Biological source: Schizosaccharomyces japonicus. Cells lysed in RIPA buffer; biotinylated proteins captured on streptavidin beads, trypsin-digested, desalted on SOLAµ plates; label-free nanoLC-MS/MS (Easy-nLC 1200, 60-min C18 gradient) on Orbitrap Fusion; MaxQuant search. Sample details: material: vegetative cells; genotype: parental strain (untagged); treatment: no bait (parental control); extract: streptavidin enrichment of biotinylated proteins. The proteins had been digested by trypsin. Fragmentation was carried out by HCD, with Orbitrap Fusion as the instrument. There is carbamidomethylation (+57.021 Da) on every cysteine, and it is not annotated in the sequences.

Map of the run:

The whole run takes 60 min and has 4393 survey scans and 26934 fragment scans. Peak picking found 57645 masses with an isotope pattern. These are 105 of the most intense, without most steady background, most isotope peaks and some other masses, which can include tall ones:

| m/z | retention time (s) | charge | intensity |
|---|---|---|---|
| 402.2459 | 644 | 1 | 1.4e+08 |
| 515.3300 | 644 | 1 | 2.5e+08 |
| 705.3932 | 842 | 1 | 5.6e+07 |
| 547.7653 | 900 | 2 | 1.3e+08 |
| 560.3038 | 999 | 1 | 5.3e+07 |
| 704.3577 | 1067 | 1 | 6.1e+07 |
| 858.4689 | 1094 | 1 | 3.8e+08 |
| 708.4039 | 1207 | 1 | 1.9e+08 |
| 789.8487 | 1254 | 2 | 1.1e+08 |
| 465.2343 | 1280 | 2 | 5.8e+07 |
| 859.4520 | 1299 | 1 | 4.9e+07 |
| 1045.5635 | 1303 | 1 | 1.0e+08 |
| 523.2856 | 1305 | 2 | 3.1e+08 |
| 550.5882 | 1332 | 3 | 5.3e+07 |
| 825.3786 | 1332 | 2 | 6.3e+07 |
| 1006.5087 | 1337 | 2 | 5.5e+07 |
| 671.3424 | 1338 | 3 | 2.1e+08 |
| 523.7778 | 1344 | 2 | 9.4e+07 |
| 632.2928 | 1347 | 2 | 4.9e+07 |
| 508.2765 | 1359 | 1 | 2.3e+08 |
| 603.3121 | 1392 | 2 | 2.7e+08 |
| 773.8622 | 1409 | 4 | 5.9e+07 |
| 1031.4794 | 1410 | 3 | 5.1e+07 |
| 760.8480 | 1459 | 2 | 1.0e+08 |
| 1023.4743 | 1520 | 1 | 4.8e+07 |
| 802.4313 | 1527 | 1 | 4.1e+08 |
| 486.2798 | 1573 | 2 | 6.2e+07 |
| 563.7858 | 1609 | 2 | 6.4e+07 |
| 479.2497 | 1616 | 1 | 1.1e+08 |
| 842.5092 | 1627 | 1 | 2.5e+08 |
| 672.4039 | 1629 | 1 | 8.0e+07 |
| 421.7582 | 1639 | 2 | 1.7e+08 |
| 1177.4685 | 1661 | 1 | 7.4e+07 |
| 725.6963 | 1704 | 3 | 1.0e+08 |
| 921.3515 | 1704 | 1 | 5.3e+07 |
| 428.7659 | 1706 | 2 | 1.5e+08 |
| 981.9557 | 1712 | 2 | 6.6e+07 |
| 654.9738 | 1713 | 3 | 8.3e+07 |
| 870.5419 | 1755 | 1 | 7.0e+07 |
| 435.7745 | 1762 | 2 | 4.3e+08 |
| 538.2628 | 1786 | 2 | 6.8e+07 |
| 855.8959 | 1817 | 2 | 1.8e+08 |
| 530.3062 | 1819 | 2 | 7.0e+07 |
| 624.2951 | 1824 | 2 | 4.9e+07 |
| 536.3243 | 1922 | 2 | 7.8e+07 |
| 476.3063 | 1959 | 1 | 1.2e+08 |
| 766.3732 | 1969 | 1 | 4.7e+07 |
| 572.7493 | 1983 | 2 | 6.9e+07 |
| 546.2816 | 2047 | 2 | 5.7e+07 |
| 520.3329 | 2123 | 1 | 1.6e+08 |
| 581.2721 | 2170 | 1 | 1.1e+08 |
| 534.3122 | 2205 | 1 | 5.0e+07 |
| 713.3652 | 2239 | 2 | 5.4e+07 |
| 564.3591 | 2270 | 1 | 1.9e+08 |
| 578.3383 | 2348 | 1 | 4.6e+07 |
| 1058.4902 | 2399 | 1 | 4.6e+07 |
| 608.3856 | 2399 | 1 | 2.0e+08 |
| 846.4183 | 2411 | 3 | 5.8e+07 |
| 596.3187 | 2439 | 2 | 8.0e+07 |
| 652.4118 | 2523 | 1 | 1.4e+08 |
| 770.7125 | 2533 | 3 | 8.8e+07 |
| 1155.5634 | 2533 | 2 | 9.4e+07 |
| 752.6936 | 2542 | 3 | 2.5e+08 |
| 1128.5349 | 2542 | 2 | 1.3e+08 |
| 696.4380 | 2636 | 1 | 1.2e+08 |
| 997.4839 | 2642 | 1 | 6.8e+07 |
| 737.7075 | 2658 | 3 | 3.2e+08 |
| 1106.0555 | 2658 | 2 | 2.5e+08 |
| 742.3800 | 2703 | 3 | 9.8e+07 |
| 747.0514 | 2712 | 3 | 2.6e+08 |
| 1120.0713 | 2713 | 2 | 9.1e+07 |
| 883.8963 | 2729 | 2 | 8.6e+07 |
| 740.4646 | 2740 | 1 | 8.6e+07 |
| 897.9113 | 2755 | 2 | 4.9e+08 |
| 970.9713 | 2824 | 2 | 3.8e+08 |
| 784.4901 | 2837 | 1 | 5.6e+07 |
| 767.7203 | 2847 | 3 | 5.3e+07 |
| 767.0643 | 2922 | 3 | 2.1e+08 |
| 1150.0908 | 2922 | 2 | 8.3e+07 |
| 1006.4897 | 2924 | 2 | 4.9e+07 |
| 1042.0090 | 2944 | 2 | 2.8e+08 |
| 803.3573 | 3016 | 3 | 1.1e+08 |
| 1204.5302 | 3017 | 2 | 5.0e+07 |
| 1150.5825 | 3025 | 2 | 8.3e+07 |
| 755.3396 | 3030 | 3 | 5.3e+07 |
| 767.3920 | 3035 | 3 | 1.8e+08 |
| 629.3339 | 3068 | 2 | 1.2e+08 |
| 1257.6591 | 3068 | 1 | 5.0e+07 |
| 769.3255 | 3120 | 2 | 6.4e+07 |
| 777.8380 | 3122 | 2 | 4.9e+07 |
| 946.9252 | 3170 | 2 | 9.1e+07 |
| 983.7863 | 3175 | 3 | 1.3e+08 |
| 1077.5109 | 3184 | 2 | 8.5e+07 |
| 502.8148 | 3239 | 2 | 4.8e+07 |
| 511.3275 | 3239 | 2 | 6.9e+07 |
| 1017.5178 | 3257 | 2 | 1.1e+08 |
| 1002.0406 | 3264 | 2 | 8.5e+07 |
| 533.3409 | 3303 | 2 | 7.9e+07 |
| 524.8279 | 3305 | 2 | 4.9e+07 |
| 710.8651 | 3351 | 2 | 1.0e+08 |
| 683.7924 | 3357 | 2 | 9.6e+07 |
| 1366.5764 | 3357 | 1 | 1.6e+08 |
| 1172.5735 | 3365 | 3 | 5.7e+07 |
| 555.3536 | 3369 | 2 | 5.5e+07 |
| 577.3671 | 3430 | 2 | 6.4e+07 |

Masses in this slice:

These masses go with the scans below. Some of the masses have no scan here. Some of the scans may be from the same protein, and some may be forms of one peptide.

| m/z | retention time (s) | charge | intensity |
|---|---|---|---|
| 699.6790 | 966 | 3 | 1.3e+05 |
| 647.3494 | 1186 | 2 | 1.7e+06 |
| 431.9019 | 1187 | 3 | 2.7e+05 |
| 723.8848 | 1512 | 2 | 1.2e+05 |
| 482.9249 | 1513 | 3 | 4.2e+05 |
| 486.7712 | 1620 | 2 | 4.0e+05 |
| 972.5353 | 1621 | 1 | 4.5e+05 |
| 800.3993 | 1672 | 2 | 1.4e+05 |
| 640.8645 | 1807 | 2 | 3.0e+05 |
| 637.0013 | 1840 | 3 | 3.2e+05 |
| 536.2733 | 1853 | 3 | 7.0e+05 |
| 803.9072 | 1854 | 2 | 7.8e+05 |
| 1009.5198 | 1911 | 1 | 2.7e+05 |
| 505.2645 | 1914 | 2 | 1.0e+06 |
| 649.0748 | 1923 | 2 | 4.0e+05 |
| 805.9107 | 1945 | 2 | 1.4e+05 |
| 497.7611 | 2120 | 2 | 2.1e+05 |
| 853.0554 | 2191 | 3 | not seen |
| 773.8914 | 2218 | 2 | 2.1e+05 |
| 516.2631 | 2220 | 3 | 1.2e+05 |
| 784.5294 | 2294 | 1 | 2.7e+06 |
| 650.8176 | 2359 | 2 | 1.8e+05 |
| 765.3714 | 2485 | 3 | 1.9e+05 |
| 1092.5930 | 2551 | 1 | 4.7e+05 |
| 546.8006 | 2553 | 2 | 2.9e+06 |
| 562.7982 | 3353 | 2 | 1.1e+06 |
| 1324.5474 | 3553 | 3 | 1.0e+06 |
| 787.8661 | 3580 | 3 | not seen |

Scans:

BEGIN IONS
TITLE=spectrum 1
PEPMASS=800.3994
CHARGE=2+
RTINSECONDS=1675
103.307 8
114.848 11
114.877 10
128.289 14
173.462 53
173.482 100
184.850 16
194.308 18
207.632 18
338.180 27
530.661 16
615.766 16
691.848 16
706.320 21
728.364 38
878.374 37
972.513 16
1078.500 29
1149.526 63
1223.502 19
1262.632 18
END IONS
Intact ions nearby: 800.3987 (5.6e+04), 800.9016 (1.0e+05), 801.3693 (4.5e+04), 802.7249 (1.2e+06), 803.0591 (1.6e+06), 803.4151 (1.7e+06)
ID: LSHIASLGDNASVCR
Est. probability: 0.90
Fragment matches:
338.180 → b3
706.320 → y6
878.374 → y8
1078.500 → y10
1149.526 → y11
1262.632 → y12

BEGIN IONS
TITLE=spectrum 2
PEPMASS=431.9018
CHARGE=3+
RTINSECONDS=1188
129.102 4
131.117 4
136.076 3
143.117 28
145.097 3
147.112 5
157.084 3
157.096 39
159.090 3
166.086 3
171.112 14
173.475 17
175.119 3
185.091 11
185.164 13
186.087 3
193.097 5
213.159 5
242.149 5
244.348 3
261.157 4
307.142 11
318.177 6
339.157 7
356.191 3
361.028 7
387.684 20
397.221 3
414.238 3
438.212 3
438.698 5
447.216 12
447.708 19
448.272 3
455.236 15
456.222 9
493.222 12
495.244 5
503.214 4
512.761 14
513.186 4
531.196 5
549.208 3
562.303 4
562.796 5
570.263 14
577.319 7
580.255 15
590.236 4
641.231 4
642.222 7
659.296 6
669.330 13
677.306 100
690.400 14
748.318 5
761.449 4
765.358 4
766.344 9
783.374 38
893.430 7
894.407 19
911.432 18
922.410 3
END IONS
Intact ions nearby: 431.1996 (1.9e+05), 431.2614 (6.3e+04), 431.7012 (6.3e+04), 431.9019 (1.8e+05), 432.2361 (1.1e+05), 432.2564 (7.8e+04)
ID: AVVLQNVDHGNK
Est. probability: 0.99
Fragment matches:
129.102 → y1-H2O
143.117 → a2
147.112 → y1
171.112 → b2
261.157 → y2
318.177 → y3
356.191 → internal LQN
438.212 → y4-NH3
447.216 → y8-H2O++
447.708 → y8-NH3++
455.236 → y4
456.222 → y8++
512.761 → y9++
570.263 → y5
669.330 → y6
765.358 → y7-H2O
766.344 → y7-NH3
783.374 → y7
893.430 → y8-H2O
894.407 → y8-NH3
911.432 → y8

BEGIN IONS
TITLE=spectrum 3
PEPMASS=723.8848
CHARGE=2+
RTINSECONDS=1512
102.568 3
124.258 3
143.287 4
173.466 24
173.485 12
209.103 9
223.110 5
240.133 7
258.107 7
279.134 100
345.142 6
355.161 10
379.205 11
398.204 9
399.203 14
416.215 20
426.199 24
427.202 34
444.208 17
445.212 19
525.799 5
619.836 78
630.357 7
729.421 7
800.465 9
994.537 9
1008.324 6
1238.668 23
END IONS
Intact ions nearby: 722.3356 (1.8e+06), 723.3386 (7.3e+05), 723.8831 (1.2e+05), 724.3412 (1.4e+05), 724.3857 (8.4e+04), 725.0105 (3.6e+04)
ID: AHPFGHAVVAGVER
Est. probability: 0.90
Fragment matches:
209.103 → b2
619.836 → y12++
630.357 → y6
729.421 → y7
800.465 → y8
994.537 → y10
1238.668 → y12

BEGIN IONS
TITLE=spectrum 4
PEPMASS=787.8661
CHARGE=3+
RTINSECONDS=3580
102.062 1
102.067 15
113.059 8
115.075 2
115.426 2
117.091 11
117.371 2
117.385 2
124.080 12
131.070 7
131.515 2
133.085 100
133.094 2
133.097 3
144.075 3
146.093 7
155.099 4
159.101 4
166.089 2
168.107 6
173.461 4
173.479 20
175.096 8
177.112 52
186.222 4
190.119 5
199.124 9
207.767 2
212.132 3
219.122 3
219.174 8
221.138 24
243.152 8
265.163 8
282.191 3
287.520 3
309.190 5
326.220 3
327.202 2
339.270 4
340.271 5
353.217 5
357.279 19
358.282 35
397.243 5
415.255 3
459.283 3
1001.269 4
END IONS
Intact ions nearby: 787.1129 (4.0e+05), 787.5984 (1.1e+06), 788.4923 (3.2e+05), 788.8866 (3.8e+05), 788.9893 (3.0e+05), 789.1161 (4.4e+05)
ID: no peptide assigned

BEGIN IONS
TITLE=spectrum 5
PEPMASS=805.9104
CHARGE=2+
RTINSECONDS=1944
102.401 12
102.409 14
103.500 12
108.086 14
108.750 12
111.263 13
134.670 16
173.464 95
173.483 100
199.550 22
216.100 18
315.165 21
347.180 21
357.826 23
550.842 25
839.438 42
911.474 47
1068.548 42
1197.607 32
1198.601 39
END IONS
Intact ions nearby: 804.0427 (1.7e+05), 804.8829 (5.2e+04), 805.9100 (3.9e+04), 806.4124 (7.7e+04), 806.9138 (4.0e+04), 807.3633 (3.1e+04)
ID: GGTVVEGTAGNTGIGLAH
Est. probability: 0.90
Fragment matches:
216.100 → b3
315.165 → b4
839.438 → y9
1068.548 → y12
1197.607 → y13
1198.601 → y13 M+1

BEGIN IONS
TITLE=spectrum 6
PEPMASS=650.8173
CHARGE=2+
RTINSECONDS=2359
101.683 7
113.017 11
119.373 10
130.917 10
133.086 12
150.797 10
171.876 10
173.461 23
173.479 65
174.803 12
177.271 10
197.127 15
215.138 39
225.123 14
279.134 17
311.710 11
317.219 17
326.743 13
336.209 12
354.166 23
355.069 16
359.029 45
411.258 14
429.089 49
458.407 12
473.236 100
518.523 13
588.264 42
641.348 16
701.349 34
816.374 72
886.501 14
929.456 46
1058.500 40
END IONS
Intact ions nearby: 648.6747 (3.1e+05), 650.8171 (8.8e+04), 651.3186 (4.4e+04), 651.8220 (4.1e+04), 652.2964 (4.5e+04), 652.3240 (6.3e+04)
ID: EIELDIDPNDK
Est. probability: 0.99
Fragment matches:
215.138 → a2
225.123 → b2-H2O
354.166 → b3-H2O
473.236 → y4
588.264 → y5
701.349 → y6
816.374 → y7
929.456 → y8
1058.500 → y9

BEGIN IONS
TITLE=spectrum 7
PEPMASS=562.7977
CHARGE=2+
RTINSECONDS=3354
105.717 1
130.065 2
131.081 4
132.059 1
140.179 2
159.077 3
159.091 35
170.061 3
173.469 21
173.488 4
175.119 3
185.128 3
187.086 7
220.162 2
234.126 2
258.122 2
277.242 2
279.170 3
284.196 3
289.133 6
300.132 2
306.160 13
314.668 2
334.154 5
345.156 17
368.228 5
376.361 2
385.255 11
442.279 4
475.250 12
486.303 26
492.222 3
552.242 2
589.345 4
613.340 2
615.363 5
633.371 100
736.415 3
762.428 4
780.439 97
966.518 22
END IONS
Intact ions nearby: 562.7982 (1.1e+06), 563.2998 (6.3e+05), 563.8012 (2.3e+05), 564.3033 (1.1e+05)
ID: SAWFFTPLR
Est. probability: 0.99
Fragment matches:
131.081 → a2
159.077 → b2
159.091 → imm. W
175.119 → y1
258.122 → internal AW
306.160 → internal WF-CO
334.154 → internal WF
345.156 → b3
368.228 → y3-NH3
385.255 → y3
475.250 → y7-NH3++
486.303 → y4
492.222 → b4
615.363 → y5-H2O
633.371 → y5
762.428 → y6-H2O
780.439 → y6
966.518 → y7

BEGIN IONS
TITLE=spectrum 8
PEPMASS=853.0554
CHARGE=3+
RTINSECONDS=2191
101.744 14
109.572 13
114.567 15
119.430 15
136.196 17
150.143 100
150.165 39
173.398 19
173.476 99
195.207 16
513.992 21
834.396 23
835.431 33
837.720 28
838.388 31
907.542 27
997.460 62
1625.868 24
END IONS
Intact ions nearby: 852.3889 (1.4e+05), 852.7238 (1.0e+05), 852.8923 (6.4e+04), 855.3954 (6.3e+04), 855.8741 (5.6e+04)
ID: unknown

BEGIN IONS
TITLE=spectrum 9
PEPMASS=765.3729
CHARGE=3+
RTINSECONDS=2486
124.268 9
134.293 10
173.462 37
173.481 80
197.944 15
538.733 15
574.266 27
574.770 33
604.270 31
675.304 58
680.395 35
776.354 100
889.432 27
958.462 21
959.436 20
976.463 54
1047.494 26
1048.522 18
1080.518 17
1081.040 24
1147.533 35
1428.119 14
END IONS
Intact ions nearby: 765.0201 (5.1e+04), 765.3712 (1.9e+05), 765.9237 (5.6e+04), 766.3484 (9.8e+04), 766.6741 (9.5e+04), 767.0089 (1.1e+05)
ID: NDYTDKEPLAVASLTADDAQR at M+1
Est. probability: 0.90
Fragment matches:
574.266 → b10++
574.770 → b10++ M+1
604.270 → y5
675.304 → y6
776.354 → y7
889.432 → y8
958.462 → y9-H2O
959.436 → y9-NH3
976.463 → y9
1047.494 → y10
1081.040 → y20-H2O++
1147.533 → b10

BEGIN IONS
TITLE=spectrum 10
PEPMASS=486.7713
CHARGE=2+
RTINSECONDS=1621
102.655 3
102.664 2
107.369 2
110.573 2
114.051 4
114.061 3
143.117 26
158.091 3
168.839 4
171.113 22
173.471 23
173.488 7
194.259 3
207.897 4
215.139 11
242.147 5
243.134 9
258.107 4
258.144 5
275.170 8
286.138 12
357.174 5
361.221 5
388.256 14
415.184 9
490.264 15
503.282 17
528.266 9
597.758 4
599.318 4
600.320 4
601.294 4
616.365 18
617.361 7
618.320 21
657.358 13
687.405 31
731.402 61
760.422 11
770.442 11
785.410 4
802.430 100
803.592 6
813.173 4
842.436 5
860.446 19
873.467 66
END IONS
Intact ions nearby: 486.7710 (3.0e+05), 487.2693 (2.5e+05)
ID: AVADEIVQK
Est. probability: 0.90
Fragment matches:
143.117 → a2
171.113 → b2
242.147 → b3
258.144 → y2-NH3
275.170 → y2
286.138 → internal VAD
357.174 → b4
415.184 → internal VADE
616.365 → y5
731.402 → y6
785.410 → y7-NH3
802.430 → y7
Probable second peptide in the scan: LELQEVSR (2+), giving b2 243.134, y3 361.221, y4 490.264, y5 618.320, y7 860.446

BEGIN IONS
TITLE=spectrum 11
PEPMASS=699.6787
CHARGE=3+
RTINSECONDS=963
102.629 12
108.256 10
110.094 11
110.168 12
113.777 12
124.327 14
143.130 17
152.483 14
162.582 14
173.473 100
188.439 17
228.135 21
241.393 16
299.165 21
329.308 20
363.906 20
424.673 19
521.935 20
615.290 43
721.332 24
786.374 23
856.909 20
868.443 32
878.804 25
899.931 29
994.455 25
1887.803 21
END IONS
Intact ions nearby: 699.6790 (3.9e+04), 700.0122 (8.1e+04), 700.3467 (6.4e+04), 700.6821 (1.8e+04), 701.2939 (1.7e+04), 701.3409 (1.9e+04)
ID: VGAASAAKPDVHGAADDSATASK
Est. probability: 0.60
Fragment matches:
228.135 → b3
615.290 → y13++
721.332 → y15++
868.443 → b10
899.931 → y19++

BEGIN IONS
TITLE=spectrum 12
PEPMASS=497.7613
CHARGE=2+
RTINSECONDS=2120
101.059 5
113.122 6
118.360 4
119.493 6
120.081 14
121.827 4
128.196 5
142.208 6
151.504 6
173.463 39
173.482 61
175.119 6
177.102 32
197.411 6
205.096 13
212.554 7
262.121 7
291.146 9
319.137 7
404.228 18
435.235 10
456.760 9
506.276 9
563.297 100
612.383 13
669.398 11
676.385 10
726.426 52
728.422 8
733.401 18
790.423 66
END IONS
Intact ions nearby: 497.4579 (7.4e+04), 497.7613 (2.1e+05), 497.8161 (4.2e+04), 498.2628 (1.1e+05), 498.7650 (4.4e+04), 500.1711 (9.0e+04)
ID: GFGGIGAIM(ox)R
Est. probability: 0.99
Fragment matches:
120.081 → imm. F
175.119 → y1
177.102 → a2
205.096 → b2
262.121 → b3
291.146 → a4
319.137 → b4
435.235 → y3
506.276 → y4
563.297 → y5
612.383 → y6-CH4SO
676.385 → y6
726.426 → y8-CH4SO
733.401 → y7
790.423 → y8

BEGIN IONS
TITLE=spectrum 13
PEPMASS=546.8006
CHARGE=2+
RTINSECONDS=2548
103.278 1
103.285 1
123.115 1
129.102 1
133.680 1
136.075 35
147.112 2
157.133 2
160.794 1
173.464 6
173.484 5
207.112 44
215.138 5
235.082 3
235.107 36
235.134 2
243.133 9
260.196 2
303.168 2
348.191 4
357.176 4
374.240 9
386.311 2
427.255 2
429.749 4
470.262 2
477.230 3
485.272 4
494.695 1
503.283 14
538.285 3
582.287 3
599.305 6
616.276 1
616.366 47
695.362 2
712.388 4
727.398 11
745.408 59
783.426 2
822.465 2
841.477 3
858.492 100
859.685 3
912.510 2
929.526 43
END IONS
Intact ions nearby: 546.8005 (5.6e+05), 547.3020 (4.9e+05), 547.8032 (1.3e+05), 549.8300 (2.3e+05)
ID: YALELENLK
Est. probability: 0.99
Fragment matches:
129.102 → y1-H2O
136.075 → imm. Y
147.112 → y1
207.112 → a2
215.138 → internal LE-CO
235.107 → b2
243.133 → internal LE
260.196 → y2
348.191 → b3
357.176 → internal LEN
374.240 → y3
427.255 → internal ALEL
429.749 → y7++
470.262 → internal LENL
477.230 → b4
485.272 → y4-H2O
503.283 → y4
538.285 → prec-NH3++
616.366 → y5
727.398 → y6-H2O
745.408 → y6
858.492 → y7
912.510 → y8-NH3
929.526 → y8

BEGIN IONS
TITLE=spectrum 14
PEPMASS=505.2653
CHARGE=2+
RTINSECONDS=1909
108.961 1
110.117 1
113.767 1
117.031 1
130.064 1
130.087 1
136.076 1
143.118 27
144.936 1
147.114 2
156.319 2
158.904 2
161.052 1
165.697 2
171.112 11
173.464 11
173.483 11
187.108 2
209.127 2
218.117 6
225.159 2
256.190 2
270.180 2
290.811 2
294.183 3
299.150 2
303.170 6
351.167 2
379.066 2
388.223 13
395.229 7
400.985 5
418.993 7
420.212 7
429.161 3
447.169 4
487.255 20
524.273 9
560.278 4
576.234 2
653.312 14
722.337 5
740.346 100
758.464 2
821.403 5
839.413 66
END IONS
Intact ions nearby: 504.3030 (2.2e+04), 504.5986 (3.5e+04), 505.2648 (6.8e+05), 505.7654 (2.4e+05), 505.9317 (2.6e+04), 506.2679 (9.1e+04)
ID: GLVSEETFK
Est. probability: 0.99
Fragment matches:
130.087 → y1-NH3
143.118 → a2
147.114 → y1
171.112 → b2
187.108 → internal VS
270.180 → b3
294.183 → y2
395.229 → y3
420.212 → y7++
447.169 → internal SEET
524.273 → y4
653.312 → y5
722.337 → y6-H2O
740.346 → y6
821.403 → y7-H2O
839.413 → y7

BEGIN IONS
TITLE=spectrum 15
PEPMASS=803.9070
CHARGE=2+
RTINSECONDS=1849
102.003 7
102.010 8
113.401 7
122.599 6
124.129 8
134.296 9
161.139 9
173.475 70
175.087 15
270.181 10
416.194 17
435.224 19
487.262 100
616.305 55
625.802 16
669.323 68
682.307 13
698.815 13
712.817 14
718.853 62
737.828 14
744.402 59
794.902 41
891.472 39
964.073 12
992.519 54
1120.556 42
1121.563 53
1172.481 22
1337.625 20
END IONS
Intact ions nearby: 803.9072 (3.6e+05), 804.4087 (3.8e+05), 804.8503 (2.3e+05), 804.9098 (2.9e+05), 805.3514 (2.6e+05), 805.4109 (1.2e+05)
Relative to scan 14, this peptide measures about 597.28 Da heavier. The peaks in common include scan 14's b3. Shifted by that mass: that scan's y1 to 744.402 (y6 here), y2 to 891.472 (y7 here), y3 to 992.519 (y8 here), y4 to 1121.563 (y9 here), y6 to 1337.625 (y11 here).
ID: GLVSEETFKEPSQR
Est. probability: 0.99
Fragment matches:
270.181 → b3
487.262 → y4
616.305 → y5
625.802 → y10++
669.323 → y11++
718.853 → y12++
744.402 → y6
794.902 → prec-H2O++
891.472 → y7
992.519 → y8
1120.556 → b10
1121.563 → y9
1337.625 → y11

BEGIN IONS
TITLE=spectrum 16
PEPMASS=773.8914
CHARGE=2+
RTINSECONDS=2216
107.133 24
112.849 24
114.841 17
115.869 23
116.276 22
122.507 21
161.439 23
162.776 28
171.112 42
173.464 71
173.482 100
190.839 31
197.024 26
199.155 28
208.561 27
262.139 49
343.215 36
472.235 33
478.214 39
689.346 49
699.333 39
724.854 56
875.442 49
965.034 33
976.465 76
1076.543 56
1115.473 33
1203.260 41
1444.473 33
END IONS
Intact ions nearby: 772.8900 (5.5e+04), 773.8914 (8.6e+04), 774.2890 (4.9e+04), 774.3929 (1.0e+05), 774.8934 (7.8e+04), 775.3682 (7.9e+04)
ID: VAETAVTHFITDDK
Est. probability: 0.90
Fragment matches:
171.112 → b2
262.139 → y2
472.235 → b5
478.214 → y4
875.442 → y7
976.465 → y8

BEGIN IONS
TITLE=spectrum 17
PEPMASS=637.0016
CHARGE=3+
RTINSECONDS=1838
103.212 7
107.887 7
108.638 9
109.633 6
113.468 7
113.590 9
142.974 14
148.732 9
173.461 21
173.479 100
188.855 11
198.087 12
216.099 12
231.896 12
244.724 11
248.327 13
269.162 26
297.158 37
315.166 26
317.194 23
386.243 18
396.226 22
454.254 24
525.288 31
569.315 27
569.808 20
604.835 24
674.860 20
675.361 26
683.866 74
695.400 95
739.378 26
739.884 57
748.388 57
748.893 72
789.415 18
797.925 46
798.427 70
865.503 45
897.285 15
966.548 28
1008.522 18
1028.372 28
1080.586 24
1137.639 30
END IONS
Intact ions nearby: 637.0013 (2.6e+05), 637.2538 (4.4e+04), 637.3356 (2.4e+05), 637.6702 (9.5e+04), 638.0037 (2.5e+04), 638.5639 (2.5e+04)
ID: GGTVVEGTAGNTGIGLAHAAR
Est. probability: 0.99
Fragment matches:
198.087 → b3-H2O
216.099 → b3
297.158 → b4-H2O
315.166 → b4
317.194 → y3
396.226 → b5-H2O
454.254 → y4
525.288 → y5
569.315 → y12++
604.835 → y13++
674.860 → y15-H2O++
675.361 → y15-NH3++
683.866 → y15++
695.400 → y7
739.378 → y16-H2O++
739.884 → y16-NH3++
748.388 → y16++
748.893 → y16++ M+1
789.415 → y17-NH3++
797.925 → y17++
798.427 → y17++ M+1
865.503 → y9
966.548 → y10
1080.586 → y11

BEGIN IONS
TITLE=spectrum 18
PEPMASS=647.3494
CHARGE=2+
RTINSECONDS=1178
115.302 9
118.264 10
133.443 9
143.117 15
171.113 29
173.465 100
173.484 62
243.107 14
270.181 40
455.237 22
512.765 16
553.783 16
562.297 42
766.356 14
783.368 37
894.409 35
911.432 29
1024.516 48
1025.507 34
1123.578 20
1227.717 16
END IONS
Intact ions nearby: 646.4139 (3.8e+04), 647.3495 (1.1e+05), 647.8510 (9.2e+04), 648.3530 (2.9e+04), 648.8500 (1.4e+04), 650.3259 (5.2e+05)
The same neutral mass as scan 2, at another charge and at about the same time. The peaks in common include scan 2's b2, y4, y7, y8 and y9++.
ID: AVVLQNVDHGNK
Est. probability: 0.90
Fragment matches:
143.117 → a2
171.113 → b2
243.107 → internal QN
270.181 → b3
455.237 → y4
512.765 → y9++
553.783 → y10-NH3++
562.297 → y10++
783.368 → y7
894.409 → y8-NH3
911.432 → y8
1024.516 → y9
1123.578 → y10

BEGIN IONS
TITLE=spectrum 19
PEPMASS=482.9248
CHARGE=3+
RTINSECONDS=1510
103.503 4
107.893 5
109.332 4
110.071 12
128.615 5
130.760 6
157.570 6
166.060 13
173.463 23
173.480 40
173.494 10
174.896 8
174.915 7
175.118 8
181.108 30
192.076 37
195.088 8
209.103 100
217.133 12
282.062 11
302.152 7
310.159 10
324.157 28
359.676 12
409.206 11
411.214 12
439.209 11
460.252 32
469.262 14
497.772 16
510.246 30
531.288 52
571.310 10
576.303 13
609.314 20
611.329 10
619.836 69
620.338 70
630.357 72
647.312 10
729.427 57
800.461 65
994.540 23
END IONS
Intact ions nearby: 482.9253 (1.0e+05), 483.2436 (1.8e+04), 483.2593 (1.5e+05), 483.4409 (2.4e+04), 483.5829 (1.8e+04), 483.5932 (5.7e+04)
The same neutral mass as scan 3, at another charge and at about the same time. Shared peaks include that scan's b2, y6, y7, y8, y10 and y12++.
ID: AHPFGHAVVAGVER
Est. probability: 0.99
Fragment matches:
110.071 → imm. H
175.118 → y1
181.108 → a2
195.088 → internal GH
209.103 → b2
302.152 → internal PFG
324.157 → b6++
359.676 → b7++
409.206 → b8++
439.209 → internal HPFG
460.252 → y4
469.262 → y9++
497.772 → y10++
510.246 → b5
531.288 → y5
571.310 → y11++
609.314 → internal PFGHAV
611.329 → y12-NH3++
619.836 → y12++
620.338 → y12++ M+1
630.357 → y6
647.312 → b6
729.427 → y7
800.461 → y8
994.540 → y10

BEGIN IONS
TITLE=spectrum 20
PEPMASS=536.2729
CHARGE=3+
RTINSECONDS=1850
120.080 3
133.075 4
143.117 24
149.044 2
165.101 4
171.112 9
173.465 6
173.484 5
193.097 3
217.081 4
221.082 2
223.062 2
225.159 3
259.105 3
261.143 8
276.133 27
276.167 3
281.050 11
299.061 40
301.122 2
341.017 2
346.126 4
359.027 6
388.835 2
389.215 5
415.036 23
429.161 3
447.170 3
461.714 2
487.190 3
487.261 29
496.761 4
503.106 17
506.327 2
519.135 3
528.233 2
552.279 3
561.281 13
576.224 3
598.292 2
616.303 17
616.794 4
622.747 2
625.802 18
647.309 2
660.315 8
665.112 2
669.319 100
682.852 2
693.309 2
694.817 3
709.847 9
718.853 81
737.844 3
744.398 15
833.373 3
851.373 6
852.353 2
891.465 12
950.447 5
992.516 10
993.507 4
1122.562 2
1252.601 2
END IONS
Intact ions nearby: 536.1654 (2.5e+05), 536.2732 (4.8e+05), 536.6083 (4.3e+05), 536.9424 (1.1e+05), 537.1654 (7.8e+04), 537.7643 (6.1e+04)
Same neutral mass as scan 15, in a different charge state and at about the same time. The peaks in common include scan 15's y4, y5, y6, y7, y8, y10++, y11++ and y12++.
ID: GLVSEETFKEPSQR
Est. probability: 0.99
Fragment matches:
120.080 → imm. F
143.117 → a2
171.112 → b2
217.081 → internal SE
276.167 → internal FK
346.126 → internal SEE
447.170 → internal SEET
487.261 → y4
496.761 → y8++
552.279 → y9-H2O++
561.281 → y9++
598.292 → y5-H2O
616.303 → y5
616.794 → y10-H2O++
625.802 → y10++
660.315 → y11-H2O++
669.319 → y11++
709.847 → y12-H2O++
718.853 → y12++
744.398 → y6
891.465 → y7
992.516 → y8

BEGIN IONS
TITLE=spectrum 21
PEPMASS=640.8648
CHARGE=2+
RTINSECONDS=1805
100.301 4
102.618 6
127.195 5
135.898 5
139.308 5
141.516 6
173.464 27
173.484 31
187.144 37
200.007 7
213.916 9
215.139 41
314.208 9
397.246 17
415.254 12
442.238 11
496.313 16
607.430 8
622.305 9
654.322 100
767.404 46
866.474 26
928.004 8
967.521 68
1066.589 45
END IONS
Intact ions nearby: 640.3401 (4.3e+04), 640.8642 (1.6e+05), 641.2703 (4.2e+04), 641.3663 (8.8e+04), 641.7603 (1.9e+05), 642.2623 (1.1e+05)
ID: TIVTVIPDSAHK
Est. probability: 0.99
Fragment matches:
187.144 → a2
215.139 → b2
314.208 → b3
397.246 → b4-H2O
415.254 → b4
442.238 → y4
496.313 → b5-H2O
654.322 → y6
767.404 → y7
866.474 → y8
967.521 → y9
1066.589 → y10

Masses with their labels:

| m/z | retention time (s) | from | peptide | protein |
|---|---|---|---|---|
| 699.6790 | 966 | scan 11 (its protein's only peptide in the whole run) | VGAASAAKPDVHGAADDSATASK (uncertain) | ras1, if the peptide is right (rests on one peptide) |
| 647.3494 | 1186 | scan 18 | AVVLQNVDHGNK | rpl27b |
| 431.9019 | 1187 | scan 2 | AVVLQNVDHGNK | rpl27b |
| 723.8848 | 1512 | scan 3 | AHPFGHAVVAGVER | rpl27b |
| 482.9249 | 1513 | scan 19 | AHPFGHAVVAGVER | rpl27b |
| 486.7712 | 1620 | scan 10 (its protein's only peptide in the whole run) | AVADEIVQK | Uncharacterized protein (B6K1G4) (rests on one peptide) |
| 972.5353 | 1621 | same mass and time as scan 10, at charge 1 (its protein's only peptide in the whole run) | AVADEIVQK | Uncharacterized protein (B6K1G4) (rests on one peptide) |
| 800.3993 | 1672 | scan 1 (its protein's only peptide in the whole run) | LSHIASLGDNASVCR | mog1 (rests on one peptide) |
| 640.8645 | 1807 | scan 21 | TIVTVIPDSAHK | cys11 |
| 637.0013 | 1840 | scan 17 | GGTVVEGTAGNTGIGLAHAAR | cys11 |
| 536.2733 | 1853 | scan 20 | GLVSEETFKEPSQR | rpl27b |
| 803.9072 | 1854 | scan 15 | GLVSEETFKEPSQR | rpl27b |
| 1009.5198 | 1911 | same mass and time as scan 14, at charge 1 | GLVSEETFK | rpl27b |
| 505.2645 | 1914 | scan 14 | GLVSEETFK | rpl27b |
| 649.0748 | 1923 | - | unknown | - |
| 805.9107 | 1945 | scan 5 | GGTVVEGTAGNTGIGLAH | cys11 |
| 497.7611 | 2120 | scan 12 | GFGGIGAIM(ox)R | erf1 |
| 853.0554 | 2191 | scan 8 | unknown | - |
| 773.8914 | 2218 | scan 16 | VAETAVTHFITDDK | erf1 |
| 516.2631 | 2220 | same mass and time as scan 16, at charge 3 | VAETAVTHFITDDK | erf1 |
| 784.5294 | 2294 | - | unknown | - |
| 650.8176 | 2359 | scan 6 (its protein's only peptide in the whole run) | EIELDIDPNDK | ned8 (rests on one peptide) |
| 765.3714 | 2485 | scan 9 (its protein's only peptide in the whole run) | NDYTDKEPLAVASLTADDAQR at M+1 | mog1 (rests on one peptide) |
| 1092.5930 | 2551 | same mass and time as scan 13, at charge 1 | YALELENLK | rpl27b |
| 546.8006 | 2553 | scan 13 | YALELENLK | rpl27b |
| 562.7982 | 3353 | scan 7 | SAWFFTPLR | rpl27b |
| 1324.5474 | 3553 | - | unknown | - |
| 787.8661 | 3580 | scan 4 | unknown | - |

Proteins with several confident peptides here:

- Scans 1 and 9: 2 peptides of Ran GTPase binding protein Mog1 (mog1, B6K321). These scans cover residues 89-103 and 151-171 of its 195 residues.
- Scans 2, 3, 7, 13, 14, 15, 18, 19 and 20: 6 peptides of 60S ribosomal protein L27 (rpl27b, B6K179). These scans cover residues 23-48, 85-107 and 127-135 of its 136 residues.
- Scans 5, 17 and 21: 3 peptides of Cysteine synthase 1 (cys11, B6JW15). These scans cover residues 73-93 and 308-319 of its 350 residues.
- Scans 12 and 16: 2 peptides of Translation release factor eRF1 (erf1, B6JVD1). These scans cover residues 205-218 and 407-416 of its 434 residues.